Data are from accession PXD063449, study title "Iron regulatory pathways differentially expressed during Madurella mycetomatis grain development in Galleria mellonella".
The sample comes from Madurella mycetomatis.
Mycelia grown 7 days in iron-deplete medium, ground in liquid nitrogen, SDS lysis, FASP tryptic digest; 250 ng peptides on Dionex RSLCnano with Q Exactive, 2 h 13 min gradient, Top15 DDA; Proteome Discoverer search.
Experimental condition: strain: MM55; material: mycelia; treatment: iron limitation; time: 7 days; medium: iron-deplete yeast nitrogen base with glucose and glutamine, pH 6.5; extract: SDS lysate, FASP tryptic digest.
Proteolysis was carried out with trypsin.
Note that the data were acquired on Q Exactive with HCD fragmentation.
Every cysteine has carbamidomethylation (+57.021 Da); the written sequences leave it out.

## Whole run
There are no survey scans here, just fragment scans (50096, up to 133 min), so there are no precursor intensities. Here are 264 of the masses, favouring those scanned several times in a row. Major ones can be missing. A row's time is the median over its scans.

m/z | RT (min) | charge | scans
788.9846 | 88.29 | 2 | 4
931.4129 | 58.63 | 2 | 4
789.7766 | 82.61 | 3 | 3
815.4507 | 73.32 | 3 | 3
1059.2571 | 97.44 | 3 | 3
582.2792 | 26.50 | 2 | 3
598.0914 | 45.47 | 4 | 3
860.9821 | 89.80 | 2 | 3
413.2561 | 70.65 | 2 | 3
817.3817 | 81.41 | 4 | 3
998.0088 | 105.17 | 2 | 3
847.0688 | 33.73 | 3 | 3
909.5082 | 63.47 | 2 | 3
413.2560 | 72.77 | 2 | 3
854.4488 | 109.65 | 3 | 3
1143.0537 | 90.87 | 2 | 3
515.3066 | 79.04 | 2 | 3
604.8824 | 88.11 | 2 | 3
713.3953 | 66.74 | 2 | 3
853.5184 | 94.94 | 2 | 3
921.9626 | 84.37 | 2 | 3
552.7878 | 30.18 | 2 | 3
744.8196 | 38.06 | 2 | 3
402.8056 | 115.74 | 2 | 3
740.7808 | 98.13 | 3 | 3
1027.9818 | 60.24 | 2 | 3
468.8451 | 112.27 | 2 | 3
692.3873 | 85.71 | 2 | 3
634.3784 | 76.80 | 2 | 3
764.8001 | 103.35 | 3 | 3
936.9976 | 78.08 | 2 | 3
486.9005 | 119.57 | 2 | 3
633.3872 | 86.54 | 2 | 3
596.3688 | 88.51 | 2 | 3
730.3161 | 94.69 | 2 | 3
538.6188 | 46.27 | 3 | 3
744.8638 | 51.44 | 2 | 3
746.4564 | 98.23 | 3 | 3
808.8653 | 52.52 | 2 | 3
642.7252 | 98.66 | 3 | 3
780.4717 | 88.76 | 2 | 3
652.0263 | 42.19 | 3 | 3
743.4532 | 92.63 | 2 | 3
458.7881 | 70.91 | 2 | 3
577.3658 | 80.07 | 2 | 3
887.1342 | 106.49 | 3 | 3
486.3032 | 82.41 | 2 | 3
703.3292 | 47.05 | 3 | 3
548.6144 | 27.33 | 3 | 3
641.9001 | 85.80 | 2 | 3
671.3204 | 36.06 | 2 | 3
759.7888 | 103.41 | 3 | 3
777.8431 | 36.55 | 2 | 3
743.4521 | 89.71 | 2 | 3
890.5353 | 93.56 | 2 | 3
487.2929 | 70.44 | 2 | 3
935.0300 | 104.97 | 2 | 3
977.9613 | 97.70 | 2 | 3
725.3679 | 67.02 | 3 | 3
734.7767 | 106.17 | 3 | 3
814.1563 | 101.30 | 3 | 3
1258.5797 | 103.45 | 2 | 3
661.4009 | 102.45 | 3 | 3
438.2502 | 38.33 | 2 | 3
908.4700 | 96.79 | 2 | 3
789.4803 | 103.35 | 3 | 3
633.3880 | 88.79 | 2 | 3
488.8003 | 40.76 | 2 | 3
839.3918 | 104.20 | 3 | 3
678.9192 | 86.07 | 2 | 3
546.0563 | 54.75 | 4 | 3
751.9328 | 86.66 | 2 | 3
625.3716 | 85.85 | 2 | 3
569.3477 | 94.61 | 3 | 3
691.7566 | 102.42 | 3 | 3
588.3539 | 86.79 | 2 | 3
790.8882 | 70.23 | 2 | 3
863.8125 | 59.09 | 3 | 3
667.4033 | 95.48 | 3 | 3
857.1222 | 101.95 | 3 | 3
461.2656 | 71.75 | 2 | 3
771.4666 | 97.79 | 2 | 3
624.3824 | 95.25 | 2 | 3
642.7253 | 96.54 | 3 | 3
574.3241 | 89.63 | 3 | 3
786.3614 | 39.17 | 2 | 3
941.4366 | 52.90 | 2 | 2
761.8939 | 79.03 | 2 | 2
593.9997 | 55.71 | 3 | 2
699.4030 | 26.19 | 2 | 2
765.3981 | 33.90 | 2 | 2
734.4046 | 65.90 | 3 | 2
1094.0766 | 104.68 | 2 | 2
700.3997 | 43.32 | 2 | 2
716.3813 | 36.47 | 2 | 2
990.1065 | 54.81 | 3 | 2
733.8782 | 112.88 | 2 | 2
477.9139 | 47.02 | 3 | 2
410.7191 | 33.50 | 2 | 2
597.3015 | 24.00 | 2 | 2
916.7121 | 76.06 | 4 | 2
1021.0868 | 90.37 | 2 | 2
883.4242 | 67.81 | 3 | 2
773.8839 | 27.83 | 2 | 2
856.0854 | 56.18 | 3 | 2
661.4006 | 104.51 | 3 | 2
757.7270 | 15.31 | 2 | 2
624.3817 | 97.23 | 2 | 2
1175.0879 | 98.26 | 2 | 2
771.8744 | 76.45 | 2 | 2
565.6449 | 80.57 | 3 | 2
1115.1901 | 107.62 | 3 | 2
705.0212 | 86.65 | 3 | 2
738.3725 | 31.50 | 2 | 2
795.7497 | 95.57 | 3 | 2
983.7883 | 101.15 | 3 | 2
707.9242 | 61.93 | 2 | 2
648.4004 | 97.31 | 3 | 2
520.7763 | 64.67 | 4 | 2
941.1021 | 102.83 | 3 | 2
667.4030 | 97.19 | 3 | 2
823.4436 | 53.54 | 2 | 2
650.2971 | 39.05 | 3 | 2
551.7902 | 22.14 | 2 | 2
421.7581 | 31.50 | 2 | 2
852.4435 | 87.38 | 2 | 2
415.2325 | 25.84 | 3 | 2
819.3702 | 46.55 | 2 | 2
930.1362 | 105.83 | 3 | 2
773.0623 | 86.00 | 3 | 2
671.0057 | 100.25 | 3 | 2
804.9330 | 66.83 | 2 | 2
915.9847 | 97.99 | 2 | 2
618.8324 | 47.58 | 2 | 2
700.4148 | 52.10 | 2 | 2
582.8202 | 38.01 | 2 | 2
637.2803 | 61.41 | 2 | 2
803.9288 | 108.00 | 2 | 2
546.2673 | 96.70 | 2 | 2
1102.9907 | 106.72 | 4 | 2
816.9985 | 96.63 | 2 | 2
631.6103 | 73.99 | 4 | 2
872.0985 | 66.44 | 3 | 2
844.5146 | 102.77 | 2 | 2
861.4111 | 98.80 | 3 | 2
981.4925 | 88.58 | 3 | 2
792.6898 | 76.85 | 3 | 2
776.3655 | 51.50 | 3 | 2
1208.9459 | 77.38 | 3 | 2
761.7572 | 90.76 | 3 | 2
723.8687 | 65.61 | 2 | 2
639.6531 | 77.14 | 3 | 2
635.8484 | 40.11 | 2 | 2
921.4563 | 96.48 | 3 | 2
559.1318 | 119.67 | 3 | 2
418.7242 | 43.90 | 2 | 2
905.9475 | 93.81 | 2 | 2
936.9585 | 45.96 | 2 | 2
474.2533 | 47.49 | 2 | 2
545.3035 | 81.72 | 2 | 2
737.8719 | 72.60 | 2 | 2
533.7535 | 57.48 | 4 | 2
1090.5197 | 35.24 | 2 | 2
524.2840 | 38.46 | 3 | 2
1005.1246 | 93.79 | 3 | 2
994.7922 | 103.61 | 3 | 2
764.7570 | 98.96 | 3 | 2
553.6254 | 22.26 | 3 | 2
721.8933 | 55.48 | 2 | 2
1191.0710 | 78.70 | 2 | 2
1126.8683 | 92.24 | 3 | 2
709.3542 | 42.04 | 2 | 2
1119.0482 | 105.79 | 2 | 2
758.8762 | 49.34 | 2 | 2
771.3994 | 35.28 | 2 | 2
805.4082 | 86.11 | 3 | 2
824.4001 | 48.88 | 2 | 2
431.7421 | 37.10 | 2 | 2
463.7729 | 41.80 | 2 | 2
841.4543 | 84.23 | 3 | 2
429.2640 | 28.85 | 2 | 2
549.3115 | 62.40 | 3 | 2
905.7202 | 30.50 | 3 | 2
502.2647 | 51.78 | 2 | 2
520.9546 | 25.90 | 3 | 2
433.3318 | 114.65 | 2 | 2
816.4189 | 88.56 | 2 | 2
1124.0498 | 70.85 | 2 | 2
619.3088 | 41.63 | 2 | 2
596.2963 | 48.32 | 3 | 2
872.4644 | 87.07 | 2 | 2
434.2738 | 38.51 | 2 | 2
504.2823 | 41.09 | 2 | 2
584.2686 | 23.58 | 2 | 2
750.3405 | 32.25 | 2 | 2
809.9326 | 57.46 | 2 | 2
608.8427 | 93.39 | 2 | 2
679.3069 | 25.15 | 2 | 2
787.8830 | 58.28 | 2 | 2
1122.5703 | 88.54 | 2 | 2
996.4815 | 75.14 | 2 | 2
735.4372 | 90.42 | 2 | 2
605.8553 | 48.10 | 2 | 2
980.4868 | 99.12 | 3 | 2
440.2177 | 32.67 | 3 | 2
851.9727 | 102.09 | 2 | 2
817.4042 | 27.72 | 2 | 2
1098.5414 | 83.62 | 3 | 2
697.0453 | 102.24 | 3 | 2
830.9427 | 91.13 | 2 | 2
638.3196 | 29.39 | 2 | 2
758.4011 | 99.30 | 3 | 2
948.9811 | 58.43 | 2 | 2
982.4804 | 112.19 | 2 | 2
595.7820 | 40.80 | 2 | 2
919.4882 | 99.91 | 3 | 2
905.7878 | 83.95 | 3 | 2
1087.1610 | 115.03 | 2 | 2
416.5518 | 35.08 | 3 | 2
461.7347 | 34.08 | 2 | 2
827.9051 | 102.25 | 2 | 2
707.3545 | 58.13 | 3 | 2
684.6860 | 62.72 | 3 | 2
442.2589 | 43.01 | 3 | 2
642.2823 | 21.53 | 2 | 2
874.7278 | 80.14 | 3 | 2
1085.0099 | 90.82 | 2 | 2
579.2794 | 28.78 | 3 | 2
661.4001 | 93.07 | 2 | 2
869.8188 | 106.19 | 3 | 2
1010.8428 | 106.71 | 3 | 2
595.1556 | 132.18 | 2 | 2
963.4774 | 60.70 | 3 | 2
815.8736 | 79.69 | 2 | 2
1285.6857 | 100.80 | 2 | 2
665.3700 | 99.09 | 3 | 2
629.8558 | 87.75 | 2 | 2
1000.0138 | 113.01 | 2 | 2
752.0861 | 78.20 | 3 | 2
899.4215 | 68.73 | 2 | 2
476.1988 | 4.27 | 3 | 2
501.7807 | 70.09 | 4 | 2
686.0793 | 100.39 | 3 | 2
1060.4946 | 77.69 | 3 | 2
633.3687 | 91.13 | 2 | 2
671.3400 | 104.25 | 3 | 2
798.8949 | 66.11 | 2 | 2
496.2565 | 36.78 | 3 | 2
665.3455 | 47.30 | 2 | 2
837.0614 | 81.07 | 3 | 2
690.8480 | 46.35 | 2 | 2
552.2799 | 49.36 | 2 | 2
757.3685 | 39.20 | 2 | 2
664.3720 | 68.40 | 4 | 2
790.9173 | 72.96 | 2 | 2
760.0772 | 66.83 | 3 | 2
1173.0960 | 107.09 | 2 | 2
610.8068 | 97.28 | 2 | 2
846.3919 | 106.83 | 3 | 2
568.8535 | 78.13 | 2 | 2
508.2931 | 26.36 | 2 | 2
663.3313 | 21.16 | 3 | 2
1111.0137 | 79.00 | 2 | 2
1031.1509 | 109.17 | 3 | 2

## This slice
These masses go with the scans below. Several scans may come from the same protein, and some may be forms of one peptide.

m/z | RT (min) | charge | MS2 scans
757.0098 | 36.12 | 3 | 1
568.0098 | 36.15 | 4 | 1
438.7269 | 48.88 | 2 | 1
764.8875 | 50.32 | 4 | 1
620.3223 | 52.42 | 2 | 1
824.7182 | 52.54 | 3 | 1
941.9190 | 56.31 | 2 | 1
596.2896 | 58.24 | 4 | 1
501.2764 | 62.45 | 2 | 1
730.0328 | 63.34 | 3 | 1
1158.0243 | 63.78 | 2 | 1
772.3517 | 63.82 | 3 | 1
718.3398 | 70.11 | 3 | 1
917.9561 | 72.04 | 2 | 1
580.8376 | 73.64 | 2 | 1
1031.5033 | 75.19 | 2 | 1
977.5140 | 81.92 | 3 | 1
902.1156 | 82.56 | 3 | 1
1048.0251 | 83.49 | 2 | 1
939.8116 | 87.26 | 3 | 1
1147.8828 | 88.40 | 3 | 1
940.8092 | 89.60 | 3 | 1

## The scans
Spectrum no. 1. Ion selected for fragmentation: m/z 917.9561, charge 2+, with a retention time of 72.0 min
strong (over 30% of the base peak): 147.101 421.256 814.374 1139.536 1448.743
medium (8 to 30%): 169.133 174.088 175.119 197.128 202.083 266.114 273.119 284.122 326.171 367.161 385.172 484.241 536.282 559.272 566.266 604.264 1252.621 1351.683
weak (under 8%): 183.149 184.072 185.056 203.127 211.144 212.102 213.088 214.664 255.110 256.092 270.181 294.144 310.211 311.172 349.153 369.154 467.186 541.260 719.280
Ion assignments:
175.119 y1
421.256 y3
536.282 y4
814.374 y6
1139.536 y9
1252.621 y10
1351.683 y11
1448.743 y12
202.083 b2
273.119 b3
184.072 b2-H2O
185.056 b2-NH3
255.110 b3-H2O
256.092 b3-NH3
369.154 b4-H2O
467.186 b5-NH3
174.088 a2
169.133 internal-PV-CO
183.149 internal-LP-CO
197.128 internal-PV
211.144 internal-LP
212.102 internal-NP
310.211 internal-PVL
311.172 internal-NPV
326.171 internal-PLD
604.264 internal-PLDYD
Peptide call: NSANPVLPLDYDDFVR, 99%
From: Glycogen [starch] synthase (MMYC01_201455, A0A175WCW0)

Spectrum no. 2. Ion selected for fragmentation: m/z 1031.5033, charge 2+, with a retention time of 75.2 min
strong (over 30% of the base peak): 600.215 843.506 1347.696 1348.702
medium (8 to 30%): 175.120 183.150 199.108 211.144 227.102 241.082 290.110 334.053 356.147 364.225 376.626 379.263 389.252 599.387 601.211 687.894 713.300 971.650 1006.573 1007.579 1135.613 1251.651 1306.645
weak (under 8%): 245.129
Ion assignments:
175.120 y1
389.252 y3
599.387 y5
843.506 y7
1006.573 y8
1135.613 y9
1347.696 y11
211.144 b2
713.300 b6
183.150 a2
199.108 internal-PE-CO
227.102 internal-PE
245.129 internal-PF
356.147 internal-PEE
600.215 internal-PEEED
1007.579 y8 13C
1348.702 y11 13C
Peptide call: LPEEEDPDEYPFPLTLR at M+2, 99%
From: Glycogen [starch] synthase (MMYC01_201455, A0A175WCW0)

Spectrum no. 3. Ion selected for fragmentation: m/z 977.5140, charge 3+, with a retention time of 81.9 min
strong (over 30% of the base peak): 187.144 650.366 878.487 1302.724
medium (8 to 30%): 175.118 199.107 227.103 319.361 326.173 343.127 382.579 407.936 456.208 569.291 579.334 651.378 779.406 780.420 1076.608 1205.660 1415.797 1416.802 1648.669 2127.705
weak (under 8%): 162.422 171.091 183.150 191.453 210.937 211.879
Ion assignments: no assignments
Peptide call: unassigned

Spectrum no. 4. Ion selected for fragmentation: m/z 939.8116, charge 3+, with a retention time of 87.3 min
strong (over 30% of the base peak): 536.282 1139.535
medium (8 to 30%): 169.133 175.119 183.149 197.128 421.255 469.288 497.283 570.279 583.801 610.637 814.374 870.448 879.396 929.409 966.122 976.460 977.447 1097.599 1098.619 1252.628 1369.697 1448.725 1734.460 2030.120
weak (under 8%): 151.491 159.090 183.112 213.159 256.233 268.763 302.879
Relative to scan 1, the neutral mass is about 982.52 Da heavier. Recurring here: scan 1's y1, y3, y4, y6, y9, y10 and y12.
Ion assignments:
175.119 y1
421.255 y3
536.282 y4
814.374 y6
929.409 y7
1139.535 y9
570.279 y9++
1252.628 y10
1448.725 y12
213.159 b2
497.283 b4
870.448 b7
1097.599 b9
1369.697 b12
583.801 b10-H2O++
169.133 internal-PV-CO
197.128 internal-PV
Peptide call: IVFHPEFLNSANPVLPLDYDDFVR, 99%
From: Glycogen [starch] synthase (MMYC01_201455, A0A175WCW0)

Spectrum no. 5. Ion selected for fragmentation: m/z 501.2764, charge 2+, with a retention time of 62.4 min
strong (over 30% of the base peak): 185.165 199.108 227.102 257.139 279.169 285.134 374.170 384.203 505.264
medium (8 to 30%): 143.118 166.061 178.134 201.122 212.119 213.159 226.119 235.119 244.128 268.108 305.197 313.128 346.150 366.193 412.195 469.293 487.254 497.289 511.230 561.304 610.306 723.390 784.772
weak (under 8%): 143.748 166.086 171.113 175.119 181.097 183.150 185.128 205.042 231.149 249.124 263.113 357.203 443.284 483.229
Ion assignments: no assignments
Peptide call: not identified

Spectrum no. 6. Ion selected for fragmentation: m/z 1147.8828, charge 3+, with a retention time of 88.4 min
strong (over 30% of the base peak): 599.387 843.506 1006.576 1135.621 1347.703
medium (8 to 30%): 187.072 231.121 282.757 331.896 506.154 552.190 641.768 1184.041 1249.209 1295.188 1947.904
Ion assignments:
599.387 y5
843.506 y7
1006.576 y8
1135.621 y9
1347.703 y11
187.072 b2
Peptide call: EGLSTEDYVAWKLPEEEDPDEYPFPLTLR at M+3, 60%
From: Glycogen [starch] synthase (MMYC01_201455, A0A175WCW0), if the peptide is right

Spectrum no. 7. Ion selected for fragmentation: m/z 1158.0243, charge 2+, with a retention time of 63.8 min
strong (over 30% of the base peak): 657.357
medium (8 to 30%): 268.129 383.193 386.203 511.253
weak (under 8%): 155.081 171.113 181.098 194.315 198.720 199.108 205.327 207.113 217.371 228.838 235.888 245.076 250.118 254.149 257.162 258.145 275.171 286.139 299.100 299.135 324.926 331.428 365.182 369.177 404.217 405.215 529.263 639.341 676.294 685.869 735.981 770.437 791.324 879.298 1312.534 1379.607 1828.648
Ion assignments:
275.171 y2
404.217 y3
657.357 y6
770.437 y7
257.162 y2-H2O
258.145 y2-NH3
386.203 y3-H2O
639.341 y6-H2O
207.113 a2
155.081 internal-PG
171.113 internal-PT-CO
181.098 internal-PT-H2O
199.108 internal-PT
245.076 internal-ED
254.149 internal-PGV
268.129 internal-PTS-H2O
286.139 internal-PTS
383.193 internal-PGVE
511.253 internal-PGVEQ
Peptide call: AYPTSFGGEDEEDFIPGVEQK, 60%
From: Glycogen [starch] synthase (MMYC01_201455, A0A175WCW0), if the peptide is right

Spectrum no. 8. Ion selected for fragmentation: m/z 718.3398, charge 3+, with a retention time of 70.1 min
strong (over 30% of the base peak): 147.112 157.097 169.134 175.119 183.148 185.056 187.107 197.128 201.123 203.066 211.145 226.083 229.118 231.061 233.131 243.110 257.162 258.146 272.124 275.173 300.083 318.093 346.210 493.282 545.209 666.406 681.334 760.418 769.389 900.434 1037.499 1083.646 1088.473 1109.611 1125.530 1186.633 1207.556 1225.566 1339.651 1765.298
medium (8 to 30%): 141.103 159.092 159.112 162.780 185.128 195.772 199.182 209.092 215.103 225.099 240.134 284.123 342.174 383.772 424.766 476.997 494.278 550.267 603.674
Ion assignments:
147.112 y1
275.173 y2
346.210 y3
493.282 y4
769.389 y6
900.434 y7
1037.499 y8
1225.566 y10
157.097 b2
272.124 b3
257.162 y2-H2O
258.146 y2-NH3
1207.556 y10-H2O
300.083 internal-DDS-H2O
318.093 internal-DDS
Peptide call: GVDDSVNQLTSHMFEFAQK, 99%
From: Glycogen [starch] synthase (MMYC01_201455, A0A175WCW0)

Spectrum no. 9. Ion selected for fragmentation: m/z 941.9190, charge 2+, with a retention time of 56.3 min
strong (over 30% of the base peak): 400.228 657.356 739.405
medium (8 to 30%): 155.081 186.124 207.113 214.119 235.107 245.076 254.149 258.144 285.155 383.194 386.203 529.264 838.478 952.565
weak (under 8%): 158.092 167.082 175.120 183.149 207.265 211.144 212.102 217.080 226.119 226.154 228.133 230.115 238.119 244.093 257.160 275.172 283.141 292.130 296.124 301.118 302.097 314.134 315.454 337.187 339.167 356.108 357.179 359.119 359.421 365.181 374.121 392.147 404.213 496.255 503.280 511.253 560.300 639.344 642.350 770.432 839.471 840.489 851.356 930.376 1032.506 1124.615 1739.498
Ion assignments:
275.172 y2
404.213 y3
503.280 y4
560.300 y5
657.356 y6
770.432 y7
235.107 b2
292.130 b3
257.160 y2-H2O
258.144 y2-NH3
386.203 y3-H2O
639.344 y6-H2O
207.113 a2
244.093 internal-GGE
254.149 internal-PGV
302.097 internal-GED
339.167 internal-VEQ-H2O
356.108 internal-EDE-H2O
357.179 internal-VEQ
359.119 internal-GGED
374.121 internal-EDE
383.194 internal-PGVE
392.147 internal-EDF
511.253 internal-PGVEQ
Peptide call: SFGGEDEEDFIPGVEQK, 99%
From: Glycogen [starch] synthase (MMYC01_201455, A0A175WCW0)

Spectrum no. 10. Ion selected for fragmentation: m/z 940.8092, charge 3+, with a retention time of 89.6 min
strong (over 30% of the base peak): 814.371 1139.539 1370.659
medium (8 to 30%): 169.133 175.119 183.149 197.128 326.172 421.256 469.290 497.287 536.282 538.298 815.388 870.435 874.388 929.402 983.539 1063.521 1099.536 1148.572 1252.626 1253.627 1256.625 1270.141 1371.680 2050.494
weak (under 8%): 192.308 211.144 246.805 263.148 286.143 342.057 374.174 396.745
Ion assignments:
175.119 y1
421.256 y3
536.282 y4
814.371 y6
929.402 y7
1139.539 y9
1252.626 y10
497.287 b4
983.539 b8
1256.625 b11
1370.659 b12
469.290 a4
169.133 internal-PV-CO
183.149 internal-LP-CO
197.128 internal-PV
211.144 internal-LP
326.172 internal-PLD
374.174 internal-PEF
1253.627 y10 13C
Peptide call: IVFHPEFLN[Deamidated]SANPVLPLDYDDFVR at M+2, 75%; alternatively IVFHPEFLNSAN[Deamidated]PVLPLDYDDFVR at M+2, 15%
From: Glycogen [starch] synthase (MMYC01_201455, A0A175WCW0)

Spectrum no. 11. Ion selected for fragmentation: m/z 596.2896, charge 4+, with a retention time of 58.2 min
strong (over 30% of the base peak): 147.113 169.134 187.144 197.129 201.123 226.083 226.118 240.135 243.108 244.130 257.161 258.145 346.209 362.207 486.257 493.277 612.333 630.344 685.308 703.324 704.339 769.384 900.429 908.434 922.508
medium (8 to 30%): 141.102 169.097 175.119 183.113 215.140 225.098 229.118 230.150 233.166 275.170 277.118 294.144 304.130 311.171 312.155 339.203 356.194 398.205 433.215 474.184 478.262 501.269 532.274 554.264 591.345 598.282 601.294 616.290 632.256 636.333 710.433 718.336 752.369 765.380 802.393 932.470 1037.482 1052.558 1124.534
Relative to scan 8, this peptide measures about 229.13 Da heavier. Recurring here: that scan's y1, y2, y3, y4, y6, y7 and y8.
Ion assignments:
147.113 y1
275.170 y2
346.209 y3
493.277 y4
769.384 y6
900.429 y7
1037.482 y8
1124.534 y9
718.336 y19+++
230.150 b2
501.269 b5
616.290 b6
703.324 b7
802.393 b8
257.161 y2-H2O
258.145 y2-NH3
752.369 y6-NH3
598.282 b6-H2O
685.308 b7-H2O
356.194 internal-NQL
Peptide call: TKGVDDSVNQLTSHMFEFAQK, 99%
From: Glycogen [starch] synthase (MMYC01_201455, A0A175WCW0)

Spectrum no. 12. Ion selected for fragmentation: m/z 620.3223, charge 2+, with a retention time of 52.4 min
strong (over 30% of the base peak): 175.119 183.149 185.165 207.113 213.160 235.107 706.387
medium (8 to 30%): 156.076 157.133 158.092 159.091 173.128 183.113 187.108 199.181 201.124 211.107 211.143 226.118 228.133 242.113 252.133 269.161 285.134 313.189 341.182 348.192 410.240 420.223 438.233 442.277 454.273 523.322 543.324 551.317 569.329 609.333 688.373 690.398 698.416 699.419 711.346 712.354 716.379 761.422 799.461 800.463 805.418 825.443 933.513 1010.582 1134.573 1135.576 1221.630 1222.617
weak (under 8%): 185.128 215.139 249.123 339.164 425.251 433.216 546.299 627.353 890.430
Ion assignments: no assignments
Peptide call: unidentified

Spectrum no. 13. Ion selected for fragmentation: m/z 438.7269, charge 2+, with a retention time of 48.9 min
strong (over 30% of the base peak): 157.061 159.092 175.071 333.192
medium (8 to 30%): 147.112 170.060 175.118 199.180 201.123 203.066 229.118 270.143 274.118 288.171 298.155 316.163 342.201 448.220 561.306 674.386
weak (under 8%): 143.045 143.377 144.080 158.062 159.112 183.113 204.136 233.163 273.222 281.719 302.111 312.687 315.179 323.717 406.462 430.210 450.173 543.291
Ion assignments:
147.112 y1
333.192 y2
448.220 y3
561.306 y4
674.386 y5
203.066 b2
315.179 y2-H2O
316.163 y2-NH3
543.291 y4-H2O
175.071 a2
430.210 precursor-NH3++
201.123 internal-DL-CO
229.118 internal-DL
274.118 internal-DW-CO
302.111 internal-DW
342.201 internal-DLL
159.092 Imm-W
Peptide call: SDLLDWK, 99%
From: Glycogen [starch] synthase (MMYC01_201455, A0A175WCW0)

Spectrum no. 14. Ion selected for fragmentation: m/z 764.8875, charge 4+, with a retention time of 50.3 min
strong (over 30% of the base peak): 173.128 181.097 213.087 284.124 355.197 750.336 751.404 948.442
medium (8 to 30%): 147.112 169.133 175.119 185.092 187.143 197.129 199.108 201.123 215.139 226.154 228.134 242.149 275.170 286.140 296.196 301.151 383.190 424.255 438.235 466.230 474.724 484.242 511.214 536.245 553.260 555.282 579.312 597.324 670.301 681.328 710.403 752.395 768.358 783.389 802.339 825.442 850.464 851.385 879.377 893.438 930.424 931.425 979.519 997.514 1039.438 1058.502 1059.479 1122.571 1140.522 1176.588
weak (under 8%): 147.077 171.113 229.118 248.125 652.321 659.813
Ion assignments: no assignments
Peptide call: no reliable match

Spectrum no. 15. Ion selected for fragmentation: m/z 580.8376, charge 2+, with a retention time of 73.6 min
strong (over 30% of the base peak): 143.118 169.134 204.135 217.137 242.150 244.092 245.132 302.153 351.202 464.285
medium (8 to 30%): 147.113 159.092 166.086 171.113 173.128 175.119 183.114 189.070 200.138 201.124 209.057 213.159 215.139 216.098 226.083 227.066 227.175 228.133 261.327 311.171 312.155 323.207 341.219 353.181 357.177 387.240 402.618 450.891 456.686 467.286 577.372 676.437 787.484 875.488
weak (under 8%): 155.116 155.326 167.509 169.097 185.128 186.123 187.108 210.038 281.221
Ion assignments:
147.113 y1
351.202 y3
171.113 b2
242.150 b3
341.219 b4
323.207 b4-H2O
143.118 a2
Peptide call: VAAVLLNEGFK, 40%
From: Ubiquitin-like-specific protease 1 (MMYC01_208970, A0A175VW41), if the peptide is right

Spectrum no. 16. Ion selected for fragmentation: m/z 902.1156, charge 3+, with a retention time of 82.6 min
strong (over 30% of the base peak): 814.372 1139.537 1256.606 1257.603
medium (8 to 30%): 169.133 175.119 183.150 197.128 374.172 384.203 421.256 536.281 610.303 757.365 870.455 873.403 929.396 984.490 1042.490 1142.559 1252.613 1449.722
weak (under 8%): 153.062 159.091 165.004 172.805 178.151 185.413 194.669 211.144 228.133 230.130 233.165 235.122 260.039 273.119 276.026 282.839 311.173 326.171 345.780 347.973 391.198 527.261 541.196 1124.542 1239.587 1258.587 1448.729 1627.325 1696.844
Relative to scan 4, this peptide measures about 113.09 Da lighter. The peaks in common include scan 4's y1, y3, y4, y6, y7, y9, y10 and y12. Moved by the same mass: that scan's b4 to 384.203 (b3 here), b7 to 757.365 (b6 here), b9 to 984.490 (b8 here), b12 to 1256.606 (b11 here).
Ion assignments:
175.119 y1
421.256 y3
536.281 y4
814.372 y6
929.396 y7
1042.490 y8
1139.537 y9
1252.613 y10
1448.729 y12
384.203 b3
610.303 b5
757.365 b6
870.455 b7
984.490 b8
1142.559 b10
1256.606 b11
527.261 b9-H2O++
1124.542 b10-H2O
1239.587 b11-NH3
169.133 internal-PV-CO
183.150 internal-LP-CO
197.128 internal-PV
211.144 internal-LP
228.133 internal-LN
273.119 internal-NSA
311.173 internal-NPV
326.171 internal-PLD
374.172 internal-PEF
541.196 internal-YDDF
1257.603 b11 13C
1449.722 y12 13C
Peptide call: VFHPEFLNSANPVLPLDYDDFVR, 99%
From: Glycogen [starch] synthase (MMYC01_201455, A0A175WCW0)

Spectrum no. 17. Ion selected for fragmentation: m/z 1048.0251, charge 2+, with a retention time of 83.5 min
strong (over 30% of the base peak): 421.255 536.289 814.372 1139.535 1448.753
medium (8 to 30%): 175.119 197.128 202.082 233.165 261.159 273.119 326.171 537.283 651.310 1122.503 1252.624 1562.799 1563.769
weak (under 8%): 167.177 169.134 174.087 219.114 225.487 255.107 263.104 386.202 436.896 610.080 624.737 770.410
Relative to scan 1, this peptide measures about 260.14 Da heavier. Shared peaks include scan 1's y1, y3, y4, y6, y9, y10 and y12.
Ion assignments:
175.119 y1
421.255 y3
536.289 y4
651.310 y5
814.372 y6
1139.535 y9
1252.624 y10
1448.753 y12
1562.799 y13
261.159 b2
1122.503 y9-NH3
233.165 a2
169.134 internal-PV-CO
174.087 internal-NS-CO
197.128 internal-PV
202.082 internal-NS
255.107 internal-NSA-H2O
263.104 internal-DF
273.119 internal-NSA
326.171 internal-PLD
386.202 internal-LNSA
Peptide call: FLNSANPVLPLDYDDFVR, 99%
From: Glycogen [starch] synthase (MMYC01_201455, A0A175WCW0)

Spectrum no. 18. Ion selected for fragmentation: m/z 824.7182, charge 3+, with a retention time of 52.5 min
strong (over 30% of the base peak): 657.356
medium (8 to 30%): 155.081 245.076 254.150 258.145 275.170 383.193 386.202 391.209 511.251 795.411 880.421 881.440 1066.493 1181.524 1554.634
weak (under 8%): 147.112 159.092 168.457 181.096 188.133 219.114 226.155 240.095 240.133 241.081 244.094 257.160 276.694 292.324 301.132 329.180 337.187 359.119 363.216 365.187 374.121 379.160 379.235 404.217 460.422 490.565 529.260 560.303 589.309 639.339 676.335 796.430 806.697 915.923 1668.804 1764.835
Ion assignments:
147.112 y1
275.170 y2
404.217 y3
560.303 y5
657.356 y6
329.180 y6++
391.209 b3
589.309 b5
676.335 b6
880.421 b8
1066.493 b10
1181.524 b11
1554.634 b14
257.160 y2-H2O
258.145 y2-NH3
386.202 y3-H2O
639.339 y6-H2O
363.216 a3
155.081 internal-PG
244.094 internal-GGE
245.076 internal-ED
254.150 internal-PGV
359.119 internal-GGED
374.121 internal-EDE
383.193 internal-PGVE
511.251 internal-PGVEQ
Peptide call: RAYPTSFGGEDEEDFIPGVEQK at M+1, 99%
From: Glycogen [starch] synthase (MMYC01_201455, A0A175WCW0)

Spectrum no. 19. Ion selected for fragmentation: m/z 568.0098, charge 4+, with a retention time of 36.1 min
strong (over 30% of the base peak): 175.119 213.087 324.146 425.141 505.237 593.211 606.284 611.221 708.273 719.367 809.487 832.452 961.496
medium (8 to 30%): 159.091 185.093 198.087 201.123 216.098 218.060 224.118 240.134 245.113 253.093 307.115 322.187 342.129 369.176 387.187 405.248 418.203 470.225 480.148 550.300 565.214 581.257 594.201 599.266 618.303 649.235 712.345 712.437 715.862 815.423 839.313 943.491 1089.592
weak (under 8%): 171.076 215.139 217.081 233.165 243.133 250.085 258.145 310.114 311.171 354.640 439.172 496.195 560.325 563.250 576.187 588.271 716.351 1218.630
Ion assignments:
175.119 y1
418.203 y3
505.237 y4
606.284 y5
719.367 y6
832.452 y7
961.496 y8
1089.592 y9
1218.630 y10
715.862 y12++
324.146 b2
439.172 b3
496.195 b4
611.221 b5
708.273 b6
354.640 b6++
839.313 b7
588.271 y5-H2O
815.423 y7-NH3
943.491 y8-H2O
593.211 b5-H2O
185.093 internal-DP-CO
198.087 internal-SQ-H2O
213.087 internal-DP
215.139 internal-IT
216.098 internal-SQ
240.134 internal-EK-H2O
243.133 internal-EL
253.093 internal-HD
258.145 internal-EK
310.114 internal-HDG
342.129 internal-PDE
369.176 internal-EKE-H2O
387.187 internal-EKE
425.141 internal-HDGD
470.225 internal-PDEK
599.266 internal-PDEKE
159.091 Imm-W
Peptide call: WHDGDPMPDEKELITSQDR, 99%
From: Glycogen [starch] synthase (MMYC01_201455, A0A175WCW0)

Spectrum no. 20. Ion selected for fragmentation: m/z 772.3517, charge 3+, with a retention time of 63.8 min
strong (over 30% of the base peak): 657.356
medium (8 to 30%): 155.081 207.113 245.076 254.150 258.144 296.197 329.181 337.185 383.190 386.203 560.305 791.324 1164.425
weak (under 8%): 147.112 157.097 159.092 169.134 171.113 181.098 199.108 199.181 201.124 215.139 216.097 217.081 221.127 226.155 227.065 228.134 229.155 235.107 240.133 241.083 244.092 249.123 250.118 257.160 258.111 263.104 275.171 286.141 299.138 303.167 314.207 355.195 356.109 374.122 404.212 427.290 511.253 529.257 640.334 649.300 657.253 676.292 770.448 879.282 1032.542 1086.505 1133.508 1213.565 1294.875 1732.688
Relative to scan 9, the neutral mass is about 432.21 Da heavier. Recurring here: scan 9's y2, y3, y5, y6 and y7.
Ion assignments:
147.112 y1
275.171 y2
404.212 y3
560.305 y5
657.356 y6
329.181 y6++
770.448 y7
1032.542 y9
235.107 b2
257.160 y2-H2O
258.144 y2-NH3
386.203 y3-H2O
640.334 y6-NH3
649.300 b6-H2O
207.113 a2
155.081 internal-PG
157.097 internal-GV
171.113 internal-PT-CO
181.098 internal-PT-H2O
199.108 internal-PT
217.081 internal-ED-CO
227.065 internal-ED-H2O
244.092 internal-GGE
245.076 internal-ED
254.150 internal-PGV
263.104 internal-DF
286.141 internal-PTS
383.190 internal-PGVE
511.253 internal-PGVEQ
Peptide call: AYPTSFGGEDEEDFIPGVEQK, 90%
From: Glycogen [starch] synthase (MMYC01_201455, A0A175WCW0)

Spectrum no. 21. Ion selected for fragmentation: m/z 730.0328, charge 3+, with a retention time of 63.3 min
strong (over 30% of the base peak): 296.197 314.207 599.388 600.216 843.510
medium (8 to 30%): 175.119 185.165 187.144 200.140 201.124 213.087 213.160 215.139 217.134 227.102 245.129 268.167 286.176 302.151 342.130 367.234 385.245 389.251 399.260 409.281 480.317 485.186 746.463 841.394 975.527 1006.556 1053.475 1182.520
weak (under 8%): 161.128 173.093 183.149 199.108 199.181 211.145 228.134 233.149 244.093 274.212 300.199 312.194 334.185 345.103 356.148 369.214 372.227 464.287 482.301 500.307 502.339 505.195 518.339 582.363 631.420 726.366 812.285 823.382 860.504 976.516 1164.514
Ion assignments:
175.119 y1
389.251 y3
502.339 y4
599.388 y5
300.199 y5++
746.463 y6
843.510 y7
726.366 b6
841.394 b7
1053.475 b9
1182.520 b10
372.227 y3-NH3
582.363 y5-NH3
823.382 b7-H2O
1164.514 b10-H2O
312.194 internal-PLT
342.130 internal-EDP
356.148 internal-PEE
485.186 internal-PEEE
505.195 internal-PDEY
600.216 internal-PEEED
Peptide call: KLPEEEDPDEYPFPLTLR, 99%
From: Glycogen [starch] synthase (MMYC01_201455, A0A175WCW0)

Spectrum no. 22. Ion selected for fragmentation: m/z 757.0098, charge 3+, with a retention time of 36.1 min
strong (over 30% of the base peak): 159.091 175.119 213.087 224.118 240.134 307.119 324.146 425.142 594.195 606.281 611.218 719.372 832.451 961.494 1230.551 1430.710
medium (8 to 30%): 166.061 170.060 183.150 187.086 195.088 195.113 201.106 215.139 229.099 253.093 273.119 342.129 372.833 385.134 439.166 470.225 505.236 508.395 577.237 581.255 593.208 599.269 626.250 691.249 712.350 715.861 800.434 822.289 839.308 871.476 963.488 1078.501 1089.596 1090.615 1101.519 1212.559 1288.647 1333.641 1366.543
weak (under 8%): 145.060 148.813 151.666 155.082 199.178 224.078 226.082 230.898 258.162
The same neutral mass as scan 19, at another charge and at about the same time. Recurring here: that scan's y1, y4, y5, y6, y7, y8, y9 and y12++.
Ion assignments:
175.119 y1
505.236 y4
606.281 y5
719.372 y6
832.451 y7
961.494 y8
1089.596 y9
1333.641 y11
1430.710 y12
715.861 y12++
324.146 b2
439.166 b3
611.218 b5
839.308 b7
273.119 y2-NH3
593.208 b5-H2O
201.106 internal-PM-CO
213.087 internal-DP
215.139 internal-IT
229.099 internal-PM
253.093 internal-HD
342.129 internal-PDE
385.134 internal-DGDP
425.142 internal-HDGD
470.225 internal-PDEK
599.269 internal-PDEKE
712.350 internal-PDEKEL
159.091 Imm-W
Peptide call: WHDGDPMPDEKELITSQDR, 99%
From: Glycogen [starch] synthase (MMYC01_201455, A0A175WCW0)

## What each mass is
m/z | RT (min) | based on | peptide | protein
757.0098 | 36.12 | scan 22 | WHDGDPMPDEKELITSQDR | Glycogen [starch] synthase (A0A175WCW0)
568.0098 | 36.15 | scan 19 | WHDGDPMPDEKELITSQDR | Glycogen [starch] synthase (A0A175WCW0)
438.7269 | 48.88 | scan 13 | SDLLDWK | Glycogen [starch] synthase (A0A175WCW0)
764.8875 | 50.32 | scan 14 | no label | -
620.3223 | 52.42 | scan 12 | no label | -
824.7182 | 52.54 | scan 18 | RAYPTSFGGEDEEDFIPGVEQK at M+1 | Glycogen [starch] synthase (A0A175WCW0)
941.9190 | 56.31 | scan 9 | SFGGEDEEDFIPGVEQK | Glycogen [starch] synthase (A0A175WCW0)
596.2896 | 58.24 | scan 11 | TKGVDDSVNQLTSHMFEFAQK | Glycogen [starch] synthase (A0A175WCW0)
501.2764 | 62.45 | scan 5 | no label | -
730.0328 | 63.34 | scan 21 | KLPEEEDPDEYPFPLTLR | Glycogen [starch] synthase (A0A175WCW0)
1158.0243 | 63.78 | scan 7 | AYPTSFGGEDEEDFIPGVEQK (uncertain) | Glycogen [starch] synthase (A0A175WCW0), if the peptide is right
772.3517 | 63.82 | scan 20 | AYPTSFGGEDEEDFIPGVEQK | Glycogen [starch] synthase (A0A175WCW0)
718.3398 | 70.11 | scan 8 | GVDDSVNQLTSHMFEFAQK | Glycogen [starch] synthase (A0A175WCW0)
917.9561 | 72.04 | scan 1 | NSANPVLPLDYDDFVR | Glycogen [starch] synthase (A0A175WCW0)
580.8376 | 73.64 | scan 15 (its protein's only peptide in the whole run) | VAAVLLNEGFK (only a guess) | Ubiquitin-like-specific protease 1 (A0A175VW41), if the peptide is right (rests on one peptide)
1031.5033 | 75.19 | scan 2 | LPEEEDPDEYPFPLTLR at M+2 | Glycogen [starch] synthase (A0A175WCW0)
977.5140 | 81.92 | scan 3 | no label | -
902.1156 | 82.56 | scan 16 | VFHPEFLNSANPVLPLDYDDFVR | Glycogen [starch] synthase (A0A175WCW0)
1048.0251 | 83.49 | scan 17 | FLNSANPVLPLDYDDFVR | Glycogen [starch] synthase (A0A175WCW0)
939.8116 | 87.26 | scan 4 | IVFHPEFLNSANPVLPLDYDDFVR | Glycogen [starch] synthase (A0A175WCW0)
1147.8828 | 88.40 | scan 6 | EGLSTEDYVAWKLPEEEDPDEYPFPLTLR at M+3 (uncertain) | Glycogen [starch] synthase (A0A175WCW0), if the peptide is right
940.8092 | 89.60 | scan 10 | IVFHPEFLN[Deamidated]SANPVLPLDYDDFVR at M+2 (uncertain) | Glycogen [starch] synthase (A0A175WCW0)

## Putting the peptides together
- Scans 1, 2, 4, 8, 9, 10, 11, 13, 16, 17, 18, 19, 20, 21 and 22: 13 peptides of Glycogen [starch] synthase (MMYC01_201455, A0A175WCW0). These scans cover residues 399-417, 467-490, 549-569, 585-591, 607-628 and 670-687 of its 705 residues. Scans 6 and 7 may belong here too.